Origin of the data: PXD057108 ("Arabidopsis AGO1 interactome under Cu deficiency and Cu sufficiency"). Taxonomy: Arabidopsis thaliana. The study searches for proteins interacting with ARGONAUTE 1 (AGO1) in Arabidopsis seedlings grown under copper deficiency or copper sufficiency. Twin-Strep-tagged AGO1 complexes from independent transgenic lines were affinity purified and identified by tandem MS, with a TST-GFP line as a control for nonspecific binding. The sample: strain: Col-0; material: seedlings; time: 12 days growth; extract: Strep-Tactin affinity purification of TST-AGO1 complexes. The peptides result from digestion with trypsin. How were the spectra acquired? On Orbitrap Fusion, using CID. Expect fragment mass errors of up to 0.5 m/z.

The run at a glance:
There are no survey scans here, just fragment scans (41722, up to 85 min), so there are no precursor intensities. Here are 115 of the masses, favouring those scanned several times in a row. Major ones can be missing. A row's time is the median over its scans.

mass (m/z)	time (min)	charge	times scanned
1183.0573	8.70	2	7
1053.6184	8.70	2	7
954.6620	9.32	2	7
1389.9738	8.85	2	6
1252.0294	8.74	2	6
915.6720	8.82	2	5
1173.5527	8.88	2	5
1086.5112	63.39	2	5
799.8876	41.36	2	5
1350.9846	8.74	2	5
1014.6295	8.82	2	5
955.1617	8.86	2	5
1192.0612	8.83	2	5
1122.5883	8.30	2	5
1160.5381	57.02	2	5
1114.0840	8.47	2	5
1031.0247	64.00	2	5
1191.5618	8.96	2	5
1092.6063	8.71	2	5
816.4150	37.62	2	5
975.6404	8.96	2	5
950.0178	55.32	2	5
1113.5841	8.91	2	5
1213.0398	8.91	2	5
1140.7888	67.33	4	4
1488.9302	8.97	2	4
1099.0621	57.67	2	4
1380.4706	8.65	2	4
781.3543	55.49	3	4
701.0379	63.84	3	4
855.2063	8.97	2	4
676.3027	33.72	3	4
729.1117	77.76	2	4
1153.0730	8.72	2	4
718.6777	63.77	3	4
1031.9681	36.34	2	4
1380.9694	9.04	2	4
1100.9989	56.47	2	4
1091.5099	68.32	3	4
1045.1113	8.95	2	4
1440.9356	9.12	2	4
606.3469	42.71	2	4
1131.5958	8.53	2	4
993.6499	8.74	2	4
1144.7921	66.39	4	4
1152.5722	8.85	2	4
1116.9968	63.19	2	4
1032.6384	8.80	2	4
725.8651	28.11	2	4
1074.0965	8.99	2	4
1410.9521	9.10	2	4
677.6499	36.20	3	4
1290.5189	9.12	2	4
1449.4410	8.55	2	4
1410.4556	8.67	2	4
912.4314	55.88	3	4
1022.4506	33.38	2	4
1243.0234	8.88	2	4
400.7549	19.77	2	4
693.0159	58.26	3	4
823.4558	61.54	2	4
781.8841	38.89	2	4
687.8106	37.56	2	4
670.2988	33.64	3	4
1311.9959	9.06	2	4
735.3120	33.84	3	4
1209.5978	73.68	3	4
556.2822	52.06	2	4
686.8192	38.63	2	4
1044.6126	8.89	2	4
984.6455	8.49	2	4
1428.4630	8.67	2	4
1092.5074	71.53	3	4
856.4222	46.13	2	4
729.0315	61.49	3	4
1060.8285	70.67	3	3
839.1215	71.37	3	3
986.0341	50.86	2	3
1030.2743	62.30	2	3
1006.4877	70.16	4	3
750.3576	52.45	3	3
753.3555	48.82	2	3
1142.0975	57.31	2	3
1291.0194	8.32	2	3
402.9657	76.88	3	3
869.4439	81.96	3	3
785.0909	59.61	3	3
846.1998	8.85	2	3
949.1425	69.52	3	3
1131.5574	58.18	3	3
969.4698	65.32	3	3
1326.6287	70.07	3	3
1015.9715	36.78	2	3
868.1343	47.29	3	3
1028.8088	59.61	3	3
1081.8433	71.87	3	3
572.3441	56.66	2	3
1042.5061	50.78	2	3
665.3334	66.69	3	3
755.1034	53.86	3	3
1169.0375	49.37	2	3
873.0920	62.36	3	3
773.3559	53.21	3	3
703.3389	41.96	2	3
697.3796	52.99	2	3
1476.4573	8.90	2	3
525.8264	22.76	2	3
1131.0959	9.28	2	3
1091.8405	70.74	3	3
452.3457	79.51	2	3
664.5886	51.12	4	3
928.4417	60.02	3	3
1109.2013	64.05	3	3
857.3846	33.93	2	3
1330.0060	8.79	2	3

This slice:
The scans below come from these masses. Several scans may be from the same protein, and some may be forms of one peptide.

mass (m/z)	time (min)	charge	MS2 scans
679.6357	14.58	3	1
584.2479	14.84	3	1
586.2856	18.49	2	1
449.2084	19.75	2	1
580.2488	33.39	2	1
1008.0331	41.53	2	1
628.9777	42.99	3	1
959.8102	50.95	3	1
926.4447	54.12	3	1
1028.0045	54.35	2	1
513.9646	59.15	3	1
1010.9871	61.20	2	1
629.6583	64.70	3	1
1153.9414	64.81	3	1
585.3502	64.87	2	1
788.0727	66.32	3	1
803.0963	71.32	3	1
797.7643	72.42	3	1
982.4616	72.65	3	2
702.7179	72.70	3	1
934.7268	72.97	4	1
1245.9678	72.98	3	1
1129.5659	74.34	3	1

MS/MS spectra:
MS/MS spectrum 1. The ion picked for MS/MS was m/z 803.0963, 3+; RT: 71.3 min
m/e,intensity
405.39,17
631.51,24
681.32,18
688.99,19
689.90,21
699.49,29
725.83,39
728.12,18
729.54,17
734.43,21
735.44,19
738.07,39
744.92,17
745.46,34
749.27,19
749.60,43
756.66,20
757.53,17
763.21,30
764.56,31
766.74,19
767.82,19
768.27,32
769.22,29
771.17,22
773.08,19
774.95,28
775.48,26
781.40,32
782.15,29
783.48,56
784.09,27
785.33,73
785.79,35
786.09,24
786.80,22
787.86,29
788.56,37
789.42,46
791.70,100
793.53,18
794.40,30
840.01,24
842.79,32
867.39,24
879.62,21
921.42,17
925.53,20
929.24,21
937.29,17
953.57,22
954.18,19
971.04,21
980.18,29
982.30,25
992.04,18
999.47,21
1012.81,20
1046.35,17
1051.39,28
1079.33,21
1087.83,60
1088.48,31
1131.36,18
Annotation:
  729.54 y7
  842.79 y8
  1012.81 y10
  764.56 y14(2+)
  929.24 y17(2+)
  783.48 b14(2+)
  840.01 b15(2+)
  1131.36 b21(2+)
  749.27 b7-NH3
Assignment: SM(ox)QSTQSNPDRFGLLGLLSVIK
P(correct): 90%
From: NOT2/NOT3/NOT5 C-terminal domain-containing protein (AN1_LOCUS836, A0A654EIE3)

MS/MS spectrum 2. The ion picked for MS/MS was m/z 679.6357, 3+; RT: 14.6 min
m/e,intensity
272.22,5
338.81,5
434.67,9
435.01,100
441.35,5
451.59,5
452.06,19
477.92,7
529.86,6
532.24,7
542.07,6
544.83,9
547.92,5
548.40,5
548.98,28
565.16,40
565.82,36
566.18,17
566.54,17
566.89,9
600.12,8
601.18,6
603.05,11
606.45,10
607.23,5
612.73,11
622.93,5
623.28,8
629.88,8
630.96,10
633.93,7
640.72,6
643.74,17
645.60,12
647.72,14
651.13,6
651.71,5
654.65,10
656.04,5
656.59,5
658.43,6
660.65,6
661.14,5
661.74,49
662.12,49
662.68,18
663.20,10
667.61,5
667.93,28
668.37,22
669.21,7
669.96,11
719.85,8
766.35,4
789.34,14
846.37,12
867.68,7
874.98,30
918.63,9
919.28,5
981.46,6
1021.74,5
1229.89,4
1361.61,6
Annotation:
  532.24 y5
  338.81 y7(2+)
  789.34 y15(2+)
  846.37 y16(2+)
  874.98 y17(2+)
  918.63 y18(2+)
  612.73 y18(3+)
  565.82 b11(2+)
  1361.61 b13
  630.96 b19(3+)
  658.43 y7-H2O
  272.22 b3-NH3
Assignment: SNSGDNNNRDGDDGSVKSAK
P(correct): 90%
From: PB1 domain-containing protein (AN1_LOCUS7164, A0A654EQW2)

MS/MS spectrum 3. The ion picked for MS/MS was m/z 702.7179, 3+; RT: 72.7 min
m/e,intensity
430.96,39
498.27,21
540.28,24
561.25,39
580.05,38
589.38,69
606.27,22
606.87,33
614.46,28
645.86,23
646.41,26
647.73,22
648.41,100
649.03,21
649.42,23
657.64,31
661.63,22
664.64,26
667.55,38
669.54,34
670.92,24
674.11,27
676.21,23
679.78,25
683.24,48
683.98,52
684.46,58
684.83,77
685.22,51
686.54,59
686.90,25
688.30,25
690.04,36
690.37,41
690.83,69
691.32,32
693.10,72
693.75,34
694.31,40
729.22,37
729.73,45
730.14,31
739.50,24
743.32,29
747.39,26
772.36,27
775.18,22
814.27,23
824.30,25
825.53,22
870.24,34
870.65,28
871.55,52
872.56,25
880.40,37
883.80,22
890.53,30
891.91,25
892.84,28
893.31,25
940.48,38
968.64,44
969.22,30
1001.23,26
Annotation: -
Assignment: unassigned

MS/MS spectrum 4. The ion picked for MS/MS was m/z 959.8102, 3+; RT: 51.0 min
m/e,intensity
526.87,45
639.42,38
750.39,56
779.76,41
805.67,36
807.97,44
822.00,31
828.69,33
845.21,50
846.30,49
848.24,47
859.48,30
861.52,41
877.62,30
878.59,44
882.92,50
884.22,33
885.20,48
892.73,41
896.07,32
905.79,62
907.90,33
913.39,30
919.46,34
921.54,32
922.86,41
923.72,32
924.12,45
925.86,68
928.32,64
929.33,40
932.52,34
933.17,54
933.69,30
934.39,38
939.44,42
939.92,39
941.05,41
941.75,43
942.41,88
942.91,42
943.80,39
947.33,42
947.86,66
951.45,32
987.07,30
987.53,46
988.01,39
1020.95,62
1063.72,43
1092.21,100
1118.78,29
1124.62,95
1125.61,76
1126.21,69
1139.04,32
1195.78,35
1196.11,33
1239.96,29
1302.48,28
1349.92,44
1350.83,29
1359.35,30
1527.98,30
Annotation: -
Assignment: not identified

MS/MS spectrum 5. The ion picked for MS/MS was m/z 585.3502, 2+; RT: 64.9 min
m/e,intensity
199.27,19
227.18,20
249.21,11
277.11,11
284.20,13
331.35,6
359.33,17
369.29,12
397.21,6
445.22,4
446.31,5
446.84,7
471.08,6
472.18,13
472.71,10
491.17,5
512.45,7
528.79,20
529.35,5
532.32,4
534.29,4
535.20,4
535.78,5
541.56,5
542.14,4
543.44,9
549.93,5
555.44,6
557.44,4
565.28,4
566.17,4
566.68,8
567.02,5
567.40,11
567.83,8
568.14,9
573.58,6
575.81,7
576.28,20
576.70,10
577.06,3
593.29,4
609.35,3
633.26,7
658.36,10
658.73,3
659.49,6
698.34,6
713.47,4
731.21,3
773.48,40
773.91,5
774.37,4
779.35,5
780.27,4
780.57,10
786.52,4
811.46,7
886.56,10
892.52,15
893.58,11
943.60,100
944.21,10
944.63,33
Annotation:
  359.33 y3
  543.44 y5
  658.36 y6
  773.48 y7
  886.56 y8
  943.60 y9
  528.79 y10(2+)
  227.18 b2
  284.20 b3
  512.45 b5
  698.34 b7
  811.46 b8
  609.35 b6-H2O
  199.27 a2
  369.29 a4
  472.18 y9(2+) or y4
  576.28 parent-H2O(2+)
Assignment: LLGLDDALALR
P(correct): 99%
From: PB1 domain-containing protein (AN1_LOCUS7164, A0A654EQW2)

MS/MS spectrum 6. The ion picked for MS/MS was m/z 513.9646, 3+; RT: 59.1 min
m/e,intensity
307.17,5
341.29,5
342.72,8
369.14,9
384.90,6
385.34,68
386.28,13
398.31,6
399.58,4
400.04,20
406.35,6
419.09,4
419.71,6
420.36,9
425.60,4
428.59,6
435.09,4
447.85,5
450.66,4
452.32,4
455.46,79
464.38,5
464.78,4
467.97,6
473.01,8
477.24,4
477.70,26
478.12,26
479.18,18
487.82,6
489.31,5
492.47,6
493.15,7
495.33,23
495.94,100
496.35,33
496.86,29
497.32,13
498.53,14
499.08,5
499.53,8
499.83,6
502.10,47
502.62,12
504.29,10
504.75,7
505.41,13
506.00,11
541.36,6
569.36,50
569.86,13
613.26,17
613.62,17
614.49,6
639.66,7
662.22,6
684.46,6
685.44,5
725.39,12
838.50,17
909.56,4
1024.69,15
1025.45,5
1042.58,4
Annotation:
  385.34 y3
  498.53 y4
  613.62 y5
  684.46 y6
  399.58 y7(2+)
  464.38 b9(2+)
  1042.58 b10
  369.14 b4-H2O
  838.50 b8-H2O
  455.46 b9-H2O(2+)
  1024.69 b10-H2O
  386.28 y3 M+1
  614.49 y5 M+1
Assignment: ESGLKLDLADLPIR
P(correct): 99%
From: Bifunctional aspartokinase/homoserine dehydrogenase 2, chloroplastic (AKHSDH2, O81852)

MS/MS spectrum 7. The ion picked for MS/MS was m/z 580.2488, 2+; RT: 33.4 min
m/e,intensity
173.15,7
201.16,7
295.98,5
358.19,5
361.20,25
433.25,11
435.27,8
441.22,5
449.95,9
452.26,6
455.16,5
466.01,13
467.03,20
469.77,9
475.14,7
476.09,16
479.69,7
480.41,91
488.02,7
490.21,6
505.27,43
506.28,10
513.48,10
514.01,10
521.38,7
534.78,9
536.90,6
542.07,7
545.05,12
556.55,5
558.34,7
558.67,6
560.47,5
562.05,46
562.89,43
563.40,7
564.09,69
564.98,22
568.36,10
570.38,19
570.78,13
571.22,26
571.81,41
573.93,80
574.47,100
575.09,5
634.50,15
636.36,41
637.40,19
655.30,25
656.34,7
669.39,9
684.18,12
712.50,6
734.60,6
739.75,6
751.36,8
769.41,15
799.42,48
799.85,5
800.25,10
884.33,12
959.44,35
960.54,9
Annotation:
  505.27 y5
  636.36 y6
  799.42 y7
  959.44 y8
  480.41 y8(2+)
  536.90 y9(2+)
  201.16 b2
  361.20 b3
  655.30 b5
  769.41 b7
  884.33 b8
  751.36 b7-H2O
  173.15 a2
  571.22 parent-H2O(2+)
  637.40 y6 M+1
  656.34 b5 M+1
  960.54 y8 M+1
Assignment: SLC(cam)YMGGDTR
P(correct): 99%
From: PB1 domain-containing protein (AN1_LOCUS7164, A0A654EQW2)

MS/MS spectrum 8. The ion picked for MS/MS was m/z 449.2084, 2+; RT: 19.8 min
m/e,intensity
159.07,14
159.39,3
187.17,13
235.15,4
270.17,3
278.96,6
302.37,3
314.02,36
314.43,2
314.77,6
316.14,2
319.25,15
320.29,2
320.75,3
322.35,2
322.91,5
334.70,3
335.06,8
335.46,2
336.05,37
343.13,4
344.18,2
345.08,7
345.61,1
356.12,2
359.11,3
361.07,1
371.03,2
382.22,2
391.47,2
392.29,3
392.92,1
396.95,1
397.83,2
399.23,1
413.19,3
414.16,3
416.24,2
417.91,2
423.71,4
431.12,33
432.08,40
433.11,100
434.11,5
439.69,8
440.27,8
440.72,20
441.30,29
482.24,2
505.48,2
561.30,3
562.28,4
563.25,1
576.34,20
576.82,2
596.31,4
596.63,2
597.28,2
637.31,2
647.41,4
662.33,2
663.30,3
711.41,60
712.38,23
Annotation:
  319.25 y3
  482.24 y4
  596.31 y5
  711.41 y6
  187.17 b2
  561.30 b5-H2O
  562.28 b5-NH3
  159.07 a2
  563.25 b5-NH3 M+1
  712.38 y6 M+1
Assignment: SVDNYGSR
P(correct): 95%
From: Clathrin interactor EPSIN 2 (EPSIN2, Q67YI9)

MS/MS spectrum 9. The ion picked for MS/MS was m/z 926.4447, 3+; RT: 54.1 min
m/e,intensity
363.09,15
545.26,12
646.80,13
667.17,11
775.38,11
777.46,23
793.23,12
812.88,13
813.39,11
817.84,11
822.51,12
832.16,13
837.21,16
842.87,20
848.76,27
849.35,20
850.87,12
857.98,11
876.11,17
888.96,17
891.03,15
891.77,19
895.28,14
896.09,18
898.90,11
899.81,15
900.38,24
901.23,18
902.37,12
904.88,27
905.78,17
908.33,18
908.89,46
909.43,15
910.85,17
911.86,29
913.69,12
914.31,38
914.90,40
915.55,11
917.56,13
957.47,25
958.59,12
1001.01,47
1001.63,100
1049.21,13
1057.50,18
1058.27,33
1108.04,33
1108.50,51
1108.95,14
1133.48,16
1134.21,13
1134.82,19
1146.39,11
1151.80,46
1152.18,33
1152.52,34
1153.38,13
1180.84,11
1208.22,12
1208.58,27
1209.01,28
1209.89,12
Annotation:
  775.38 y7
  899.81 y16(2+)
  957.47 y17(2+)
  1001.01 y18(2+)
  1057.50 y19(2+)
  1108.04 y20(2+)
  1151.80 y21(2+)
  1208.58 y22(2+)
  363.09 b3
  777.46 b7
  1152.52 b21(2+)
  914.90 b17-H2O(2+)
Assignment: AYQISTLSDFQYIDSGGRDQGSNVR
P(correct): 90%
From: Clathrin interactor EPSIN 2 (EPSIN2, Q67YI9)

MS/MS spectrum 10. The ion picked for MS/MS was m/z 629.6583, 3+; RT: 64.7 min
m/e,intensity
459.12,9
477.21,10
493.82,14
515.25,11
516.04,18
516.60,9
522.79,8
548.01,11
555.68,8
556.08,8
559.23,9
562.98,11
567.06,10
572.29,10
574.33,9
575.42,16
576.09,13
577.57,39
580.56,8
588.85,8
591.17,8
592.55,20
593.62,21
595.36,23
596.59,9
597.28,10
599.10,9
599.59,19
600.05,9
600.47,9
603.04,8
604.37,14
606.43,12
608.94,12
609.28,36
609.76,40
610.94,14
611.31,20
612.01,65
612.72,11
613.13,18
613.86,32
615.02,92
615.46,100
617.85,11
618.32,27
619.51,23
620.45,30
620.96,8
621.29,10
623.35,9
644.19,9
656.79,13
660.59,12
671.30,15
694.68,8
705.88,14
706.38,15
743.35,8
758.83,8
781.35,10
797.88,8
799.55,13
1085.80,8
Annotation: -
Assignment: not identified

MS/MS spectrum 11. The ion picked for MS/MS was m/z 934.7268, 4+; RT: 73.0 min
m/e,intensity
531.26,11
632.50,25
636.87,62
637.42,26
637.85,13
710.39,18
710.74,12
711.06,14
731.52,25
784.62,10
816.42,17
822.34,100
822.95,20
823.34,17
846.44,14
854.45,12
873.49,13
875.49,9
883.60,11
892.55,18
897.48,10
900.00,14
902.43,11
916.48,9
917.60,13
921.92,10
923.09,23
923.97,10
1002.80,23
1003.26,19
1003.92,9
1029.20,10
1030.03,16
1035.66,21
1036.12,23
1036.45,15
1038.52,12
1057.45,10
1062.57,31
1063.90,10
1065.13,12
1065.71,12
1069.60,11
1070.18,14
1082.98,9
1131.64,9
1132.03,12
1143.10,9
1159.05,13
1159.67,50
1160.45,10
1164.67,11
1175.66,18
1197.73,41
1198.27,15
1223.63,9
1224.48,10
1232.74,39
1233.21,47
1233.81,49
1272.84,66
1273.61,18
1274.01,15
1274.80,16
Annotation:
  632.50 y6
  731.52 y7
  846.44 y8
  1062.57 y10
  1175.66 y11
  1272.84 y12
  636.87 y12(2+)
  917.60 b15(2+)
  1232.74 b21(2+)
  822.34 b21(3+)
  1197.73 b32(3+)
  897.48 b8-NH3
Assignment: EKDQVKEGQILC(cam)YIEQLGGQFPIESDVTGEVVK
P(correct): 90%
From: Putative acetyl-CoA carboxylase biotin-containing subunit (BLP2, Q8GRT9)

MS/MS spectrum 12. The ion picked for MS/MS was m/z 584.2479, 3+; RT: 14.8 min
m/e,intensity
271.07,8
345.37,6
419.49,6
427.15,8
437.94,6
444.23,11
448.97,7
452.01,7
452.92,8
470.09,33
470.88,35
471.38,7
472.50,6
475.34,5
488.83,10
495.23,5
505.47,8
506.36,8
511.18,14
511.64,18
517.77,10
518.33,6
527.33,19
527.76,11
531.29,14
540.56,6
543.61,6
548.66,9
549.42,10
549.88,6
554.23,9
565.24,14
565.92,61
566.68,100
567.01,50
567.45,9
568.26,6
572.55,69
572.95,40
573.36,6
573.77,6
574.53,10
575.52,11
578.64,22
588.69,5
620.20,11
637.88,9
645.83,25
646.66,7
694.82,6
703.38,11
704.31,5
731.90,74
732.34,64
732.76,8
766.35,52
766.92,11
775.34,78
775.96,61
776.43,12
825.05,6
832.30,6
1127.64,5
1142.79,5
Relative to scan 2, this peptide measures about 286.16 Da lighter. Moved by the same mass, divided by the ion's charge: that scan's y15(2+) to 645.83 (y12(2+) here), y16(2+) to 703.38 (y13(2+) here), y17(2+) to 731.90 (y14(2+) here), y18(2+) to 775.34 (y15(2+) here).
Annotation:
  620.20 y6
  588.69 y11(2+)
  645.83 y12(2+)
  703.38 y13(2+)
  731.90 y14(2+)
  775.34 y15(2+)
  832.30 y16(2+)
  566.68 b11(2+)
  271.07 b3-H2O
  444.23 b5-NH3
  471.38 b9-H2O(2+)
  578.64 parent-H2O(3+)
Assignment: SNSGDNNNRDGDDGSVK
P(correct): 99%
From: PB1 domain-containing protein (AN1_LOCUS7164, A0A654EQW2)

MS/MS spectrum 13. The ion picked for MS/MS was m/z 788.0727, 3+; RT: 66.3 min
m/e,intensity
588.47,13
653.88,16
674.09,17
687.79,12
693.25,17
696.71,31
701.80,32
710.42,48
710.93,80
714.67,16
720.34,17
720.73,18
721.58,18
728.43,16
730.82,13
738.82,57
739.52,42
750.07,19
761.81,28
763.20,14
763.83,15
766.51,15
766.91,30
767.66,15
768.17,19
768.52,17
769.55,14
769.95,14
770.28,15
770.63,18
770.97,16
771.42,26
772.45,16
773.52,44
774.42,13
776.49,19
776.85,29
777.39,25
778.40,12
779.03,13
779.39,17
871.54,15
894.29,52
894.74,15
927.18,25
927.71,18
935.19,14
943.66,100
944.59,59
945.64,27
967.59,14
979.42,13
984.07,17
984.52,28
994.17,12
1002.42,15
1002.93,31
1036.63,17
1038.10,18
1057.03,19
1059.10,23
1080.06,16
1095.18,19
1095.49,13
Annotation:
  773.52 y7
  943.66 y9
  720.73 y13(2+)
  770.28 y14(2+)
  935.19 y17(2+)
  653.88 b12(2+)
  738.82 b14(2+)
  1002.93 b19(2+)
  1038.10 b20(2+)
  710.42 b7 or b13(2+)
  774.42 y7 M+1
  944.59 y9 M+1
Assignment: GFSDSDTNVNRLLGLDDALALR
P(correct): 99%
From: PB1 domain-containing protein (AN1_LOCUS7164, A0A654EQW2)

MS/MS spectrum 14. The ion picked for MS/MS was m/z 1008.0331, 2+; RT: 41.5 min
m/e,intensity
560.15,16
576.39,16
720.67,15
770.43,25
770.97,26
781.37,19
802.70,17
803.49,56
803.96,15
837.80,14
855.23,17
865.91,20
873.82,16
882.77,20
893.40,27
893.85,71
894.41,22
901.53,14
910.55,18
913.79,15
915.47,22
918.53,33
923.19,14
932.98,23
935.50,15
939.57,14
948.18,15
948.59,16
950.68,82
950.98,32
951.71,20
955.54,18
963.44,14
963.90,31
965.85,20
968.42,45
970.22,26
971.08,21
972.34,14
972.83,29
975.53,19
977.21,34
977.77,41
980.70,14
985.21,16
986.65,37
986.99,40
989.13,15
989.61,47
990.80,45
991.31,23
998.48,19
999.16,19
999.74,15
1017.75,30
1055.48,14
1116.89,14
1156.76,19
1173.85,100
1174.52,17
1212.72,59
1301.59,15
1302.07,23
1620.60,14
Annotation:
  576.39 y5
  803.49 y7
  918.53 y8
  1017.75 y9
  1116.89 y10
  1173.85 y11
  1302.07 y12
  893.85 y16(2+)
  998.48 b9
  1212.72 b11
  720.67 b13(2+)
  901.53 y8-NH3
  1156.76 y11-NH3
  980.70 b9-H2O
  999.16 parent-H2O(2+)
Assignment: TQLDQQKGVVDNLVSNTR
P(correct): 90%
From: Membrane-associated protein VIPP1, chloroplastic (VIPP1, O80796)

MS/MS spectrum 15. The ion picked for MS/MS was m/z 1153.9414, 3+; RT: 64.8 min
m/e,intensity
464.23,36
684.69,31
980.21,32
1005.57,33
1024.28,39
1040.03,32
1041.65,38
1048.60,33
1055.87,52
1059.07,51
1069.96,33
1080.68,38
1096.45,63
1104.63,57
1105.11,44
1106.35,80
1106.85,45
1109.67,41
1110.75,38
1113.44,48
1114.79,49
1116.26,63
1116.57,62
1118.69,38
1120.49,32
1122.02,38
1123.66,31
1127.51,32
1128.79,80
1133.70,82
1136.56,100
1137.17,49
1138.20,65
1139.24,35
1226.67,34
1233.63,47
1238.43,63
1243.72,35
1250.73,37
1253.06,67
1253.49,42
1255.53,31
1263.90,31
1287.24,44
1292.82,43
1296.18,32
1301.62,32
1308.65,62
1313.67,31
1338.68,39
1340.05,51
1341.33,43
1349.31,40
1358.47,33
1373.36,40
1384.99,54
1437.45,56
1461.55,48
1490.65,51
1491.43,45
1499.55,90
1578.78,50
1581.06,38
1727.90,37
Annotation:
  464.23 y4
  1136.56 y10
  1250.73 y11
  1578.78 y14
  1113.44 y19(2+)
  1106.85 b11
  1105.11 b20(2+)
  1226.67 y21(2+) or b22(2+)
Assignment: LKQGLGISPIVQQNQEFSIQNEDFPALPGYK isolated at M+1
P(correct): 90%
From: NOT2/NOT3/NOT5 C-terminal domain-containing protein (AN1_LOCUS836, A0A654EIE3)

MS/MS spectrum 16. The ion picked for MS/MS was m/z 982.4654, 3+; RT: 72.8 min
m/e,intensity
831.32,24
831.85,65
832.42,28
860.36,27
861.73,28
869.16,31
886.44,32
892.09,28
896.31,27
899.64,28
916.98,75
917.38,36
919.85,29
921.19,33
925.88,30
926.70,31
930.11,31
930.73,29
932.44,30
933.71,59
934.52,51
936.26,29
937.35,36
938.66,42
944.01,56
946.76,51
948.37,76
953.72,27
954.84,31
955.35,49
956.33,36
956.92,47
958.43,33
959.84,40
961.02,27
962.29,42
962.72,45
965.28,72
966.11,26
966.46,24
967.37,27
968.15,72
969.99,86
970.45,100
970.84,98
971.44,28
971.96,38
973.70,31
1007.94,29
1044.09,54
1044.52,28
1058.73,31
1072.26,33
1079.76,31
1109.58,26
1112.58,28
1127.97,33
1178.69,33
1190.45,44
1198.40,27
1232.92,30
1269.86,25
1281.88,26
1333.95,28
Annotation: -
Assignment: no reliable match

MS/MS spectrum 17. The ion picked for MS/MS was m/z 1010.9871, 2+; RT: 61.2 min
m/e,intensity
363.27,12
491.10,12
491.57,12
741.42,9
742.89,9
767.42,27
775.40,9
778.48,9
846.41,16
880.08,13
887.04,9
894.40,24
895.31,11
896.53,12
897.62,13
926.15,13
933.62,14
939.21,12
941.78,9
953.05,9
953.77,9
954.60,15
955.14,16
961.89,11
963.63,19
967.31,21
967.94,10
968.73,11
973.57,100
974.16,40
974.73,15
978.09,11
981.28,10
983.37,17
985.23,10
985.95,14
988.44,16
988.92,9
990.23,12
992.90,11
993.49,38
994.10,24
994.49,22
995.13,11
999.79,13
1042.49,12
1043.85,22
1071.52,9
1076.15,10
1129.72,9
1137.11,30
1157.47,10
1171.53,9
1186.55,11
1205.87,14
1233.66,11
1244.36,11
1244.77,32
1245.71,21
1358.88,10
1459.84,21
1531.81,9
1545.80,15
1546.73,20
Annotation:
  491.10 y5
  767.42 y7
  1042.49 y9
  1157.47 y10
  1244.77 y11
  1545.80 y14
  363.27 b3
  846.41 b8-H2O
  1245.71 y11 M+1
Assignment: AYQISTLSDFQYIDSGGR
P(correct): 90%
From: Clathrin interactor EPSIN 2 (EPSIN2, Q67YI9)

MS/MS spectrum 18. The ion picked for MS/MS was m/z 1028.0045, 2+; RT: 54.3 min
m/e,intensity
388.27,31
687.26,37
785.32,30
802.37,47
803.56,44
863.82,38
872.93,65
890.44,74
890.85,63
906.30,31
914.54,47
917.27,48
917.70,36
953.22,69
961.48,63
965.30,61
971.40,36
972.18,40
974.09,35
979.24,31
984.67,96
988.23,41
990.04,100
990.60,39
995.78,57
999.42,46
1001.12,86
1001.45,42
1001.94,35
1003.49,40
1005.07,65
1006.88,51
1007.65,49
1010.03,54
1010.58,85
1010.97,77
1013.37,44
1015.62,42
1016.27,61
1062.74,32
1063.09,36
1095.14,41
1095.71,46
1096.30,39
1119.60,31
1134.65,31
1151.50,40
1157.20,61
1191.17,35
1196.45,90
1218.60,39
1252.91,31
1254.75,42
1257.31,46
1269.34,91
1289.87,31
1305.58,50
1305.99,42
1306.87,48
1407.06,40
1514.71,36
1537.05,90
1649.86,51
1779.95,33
Annotation:
  388.27 y3
  687.26 y6
  802.37 y7
  917.27 y8
  1218.60 y11
  1305.58 y12
  1779.95 y16
  890.44 y16(2+)
Assignment: FQMLETSSVDDDLADLKK
P(correct): 90%
From: Membrane-associated protein VIPP1, chloroplastic (VIPP1, O80796)

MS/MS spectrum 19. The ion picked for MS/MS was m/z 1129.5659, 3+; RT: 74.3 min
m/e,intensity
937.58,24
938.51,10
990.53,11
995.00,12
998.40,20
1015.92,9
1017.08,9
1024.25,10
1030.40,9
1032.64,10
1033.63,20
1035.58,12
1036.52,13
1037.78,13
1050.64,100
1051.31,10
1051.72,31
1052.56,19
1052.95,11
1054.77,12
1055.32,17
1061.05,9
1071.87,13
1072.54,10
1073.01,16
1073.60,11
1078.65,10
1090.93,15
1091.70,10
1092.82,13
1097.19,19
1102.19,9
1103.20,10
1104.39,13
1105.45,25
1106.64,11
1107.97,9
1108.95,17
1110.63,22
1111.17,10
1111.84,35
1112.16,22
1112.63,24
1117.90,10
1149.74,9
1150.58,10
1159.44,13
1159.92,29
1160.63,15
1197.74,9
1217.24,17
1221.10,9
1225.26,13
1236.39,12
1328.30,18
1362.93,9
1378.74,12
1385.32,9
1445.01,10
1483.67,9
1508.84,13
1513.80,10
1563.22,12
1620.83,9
Annotation: -
Assignment: no confident match

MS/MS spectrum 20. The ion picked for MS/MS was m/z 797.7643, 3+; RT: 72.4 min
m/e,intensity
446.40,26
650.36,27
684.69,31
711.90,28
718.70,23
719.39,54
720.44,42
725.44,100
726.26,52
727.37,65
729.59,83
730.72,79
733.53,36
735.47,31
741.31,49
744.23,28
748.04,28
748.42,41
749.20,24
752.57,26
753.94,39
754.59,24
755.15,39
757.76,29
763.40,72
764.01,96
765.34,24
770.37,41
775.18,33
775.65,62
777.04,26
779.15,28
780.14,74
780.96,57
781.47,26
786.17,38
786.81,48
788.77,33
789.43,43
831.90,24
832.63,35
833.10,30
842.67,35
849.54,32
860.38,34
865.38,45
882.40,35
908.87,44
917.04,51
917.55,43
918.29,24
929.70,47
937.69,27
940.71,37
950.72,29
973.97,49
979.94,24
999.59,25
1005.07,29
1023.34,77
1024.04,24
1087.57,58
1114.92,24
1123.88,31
Compared with scan 1, this peptide measures about 16.00 Da lighter. The peaks in common include scan 1's y7 and y8. Shifted by that mass, divided by the ion's charge: that scan's b14(2+) to 775.65, b15(2+) to 831.90.
Annotation:
  446.40 y4
  729.59 y7
  842.67 y8
  865.38 y16(2+)
  979.94 y18(2+)
  1023.34 y19(2+)
  1087.57 y20(2+)
  718.70 b13(2+)
  775.65 b14(2+)
  831.90 b15(2+)
  860.38 b16(2+)
  917.04 b17(2+)
  973.97 b18(2+)
  937.69 y9-H2O
Assignment: SMQSTQSNPDRFGLLGLLSVIK
P(correct): 99%
From: NOT2/NOT3/NOT5 C-terminal domain-containing protein (AN1_LOCUS836, A0A654EIE3)

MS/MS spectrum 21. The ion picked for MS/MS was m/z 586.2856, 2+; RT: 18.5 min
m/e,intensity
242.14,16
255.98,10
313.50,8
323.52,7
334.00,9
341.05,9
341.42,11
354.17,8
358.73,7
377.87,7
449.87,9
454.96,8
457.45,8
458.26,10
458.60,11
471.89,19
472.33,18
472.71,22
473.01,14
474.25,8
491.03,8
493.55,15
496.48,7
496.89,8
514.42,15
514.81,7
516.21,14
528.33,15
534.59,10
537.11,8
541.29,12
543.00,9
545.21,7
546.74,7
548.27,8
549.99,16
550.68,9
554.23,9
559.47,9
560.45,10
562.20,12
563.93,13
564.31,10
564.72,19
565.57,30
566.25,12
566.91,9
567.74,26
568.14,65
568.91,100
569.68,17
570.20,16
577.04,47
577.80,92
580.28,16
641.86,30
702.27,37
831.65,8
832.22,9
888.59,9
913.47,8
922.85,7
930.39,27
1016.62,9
Annotation:
  528.33 y4
  702.27 y6
  930.39 y8
  242.14 b2
  341.42 b3
  888.59 b8
  1016.62 b9
  913.47 y8-NH3
  577.04 parent-H2O(2+)
Assignment: IKVESSDEQH
P(correct): 99%
From: Probable E3 ubiquitin-protein ligase LUL3 (LUL3, Q84ME1)

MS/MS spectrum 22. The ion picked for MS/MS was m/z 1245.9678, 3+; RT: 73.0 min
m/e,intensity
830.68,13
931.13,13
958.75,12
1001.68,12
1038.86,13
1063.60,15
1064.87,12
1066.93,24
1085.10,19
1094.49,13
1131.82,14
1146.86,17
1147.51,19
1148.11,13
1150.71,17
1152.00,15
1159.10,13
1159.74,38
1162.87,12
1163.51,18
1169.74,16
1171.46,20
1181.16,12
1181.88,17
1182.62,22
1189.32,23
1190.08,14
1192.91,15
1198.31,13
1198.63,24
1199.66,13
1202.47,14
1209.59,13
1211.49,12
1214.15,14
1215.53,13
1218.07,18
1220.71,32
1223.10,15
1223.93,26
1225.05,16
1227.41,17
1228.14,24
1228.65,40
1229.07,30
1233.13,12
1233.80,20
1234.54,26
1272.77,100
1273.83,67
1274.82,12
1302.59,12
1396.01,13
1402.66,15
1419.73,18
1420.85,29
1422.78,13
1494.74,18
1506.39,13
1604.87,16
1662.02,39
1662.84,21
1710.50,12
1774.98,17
Annotation:
  1272.77 y12
  1419.73 y13
  1604.87 y15
  1662.02 y16
  1774.98 y17
  1234.54 y22(2+)
  1066.93 b18(2+)
  1159.10 b20(2+)
  1273.83 y12 M+1
  1662.84 y16 M+1
Assignment: EKDQVKEGQILC(cam)YIEQLGGQFPIESDVTGEVVK
P(correct): 60%
From: Putative acetyl-CoA carboxylase biotin-containing subunit (BLP2, Q8GRT9), if the peptide is right

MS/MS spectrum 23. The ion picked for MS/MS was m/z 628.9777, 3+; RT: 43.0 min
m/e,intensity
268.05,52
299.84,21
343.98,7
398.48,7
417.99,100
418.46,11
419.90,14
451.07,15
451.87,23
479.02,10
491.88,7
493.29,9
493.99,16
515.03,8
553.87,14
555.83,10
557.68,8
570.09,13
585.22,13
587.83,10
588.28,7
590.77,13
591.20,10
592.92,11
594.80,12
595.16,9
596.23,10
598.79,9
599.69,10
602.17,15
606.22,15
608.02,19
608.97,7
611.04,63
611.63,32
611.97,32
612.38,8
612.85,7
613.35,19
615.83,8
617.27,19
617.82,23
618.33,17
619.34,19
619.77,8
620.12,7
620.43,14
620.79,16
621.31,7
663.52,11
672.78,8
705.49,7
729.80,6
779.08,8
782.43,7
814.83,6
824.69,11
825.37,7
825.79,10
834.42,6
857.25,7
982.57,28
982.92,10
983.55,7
Annotation: -
Assignment: no peptide assigned

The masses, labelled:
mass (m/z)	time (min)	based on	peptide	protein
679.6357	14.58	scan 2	SNSGDNNNRDGDDGSVKSAK	PB1 domain-containing protein (A0A654EQW2)
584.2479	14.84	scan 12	SNSGDNNNRDGDDGSVK	PB1 domain-containing protein (A0A654EQW2)
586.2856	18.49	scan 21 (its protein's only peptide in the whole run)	IKVESSDEQH	LUL3 (rests on one peptide)
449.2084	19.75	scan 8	SVDNYGSR	EPSIN2
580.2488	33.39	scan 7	SLC(cam)YMGGDTR	PB1 domain-containing protein (A0A654EQW2)
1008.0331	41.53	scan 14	TQLDQQKGVVDNLVSNTR	VIPP1
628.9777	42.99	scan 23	unknown	-
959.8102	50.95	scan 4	unknown	-
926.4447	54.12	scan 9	AYQISTLSDFQYIDSGGRDQGSNVR	EPSIN2
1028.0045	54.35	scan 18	FQMLETSSVDDDLADLKK	VIPP1
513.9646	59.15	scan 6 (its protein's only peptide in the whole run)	ESGLKLDLADLPIR	AKHSDH2 (rests on one peptide)
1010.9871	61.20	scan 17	AYQISTLSDFQYIDSGGR	EPSIN2
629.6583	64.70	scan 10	unknown	-
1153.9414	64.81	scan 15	LKQGLGISPIVQQNQEFSIQNEDFPALPGYK isolated at M+1	NOT2/NOT3/NOT5 C-terminal domain-containing protein (A0A654EIE3)
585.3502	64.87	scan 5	LLGLDDALALR	PB1 domain-containing protein (A0A654EQW2)
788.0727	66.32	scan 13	GFSDSDTNVNRLLGLDDALALR	PB1 domain-containing protein (A0A654EQW2)
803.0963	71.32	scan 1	SM(ox)QSTQSNPDRFGLLGLLSVIK	NOT2/NOT3/NOT5 C-terminal domain-containing protein (A0A654EIE3)
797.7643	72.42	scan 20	SMQSTQSNPDRFGLLGLLSVIK	NOT2/NOT3/NOT5 C-terminal domain-containing protein (A0A654EIE3)
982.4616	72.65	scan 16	unknown	-
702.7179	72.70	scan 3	unknown	-
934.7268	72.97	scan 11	EKDQVKEGQILC(cam)YIEQLGGQFPIESDVTGEVVK	BLP2
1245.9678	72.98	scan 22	EKDQVKEGQILC(cam)YIEQLGGQFPIESDVTGEVVK (uncertain)	BLP2, if the peptide is right
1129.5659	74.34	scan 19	unknown	-

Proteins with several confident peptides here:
- Scans 1, 15 and 20: 2 peptides of NOT2/NOT3/NOT5 C-terminal domain-containing protein (AN1_LOCUS836, A0A654EIE3). These scans cover residues 282-312 and 452-473 of its 635 residues.
- Scans 2, 5, 7, 12 and 13: 5 peptides of PB1 domain-containing protein (AN1_LOCUS7164, A0A654EQW2). These scans cover residues 93-102 and 216-257 of its 720 residues.
- Scans 8, 9 and 17: 3 peptides of Clathrin interactor EPSIN 2 (EPSIN2, Q67YI9). These scans cover residues 106-130 and 236-243 of its 895 residues.
- Scans 14 and 18: 2 peptides of Membrane-associated protein VIPP1, chloroplastic (VIPP1, O80796). These scans cover residues 177-194 and 268-285 of its 330 residues.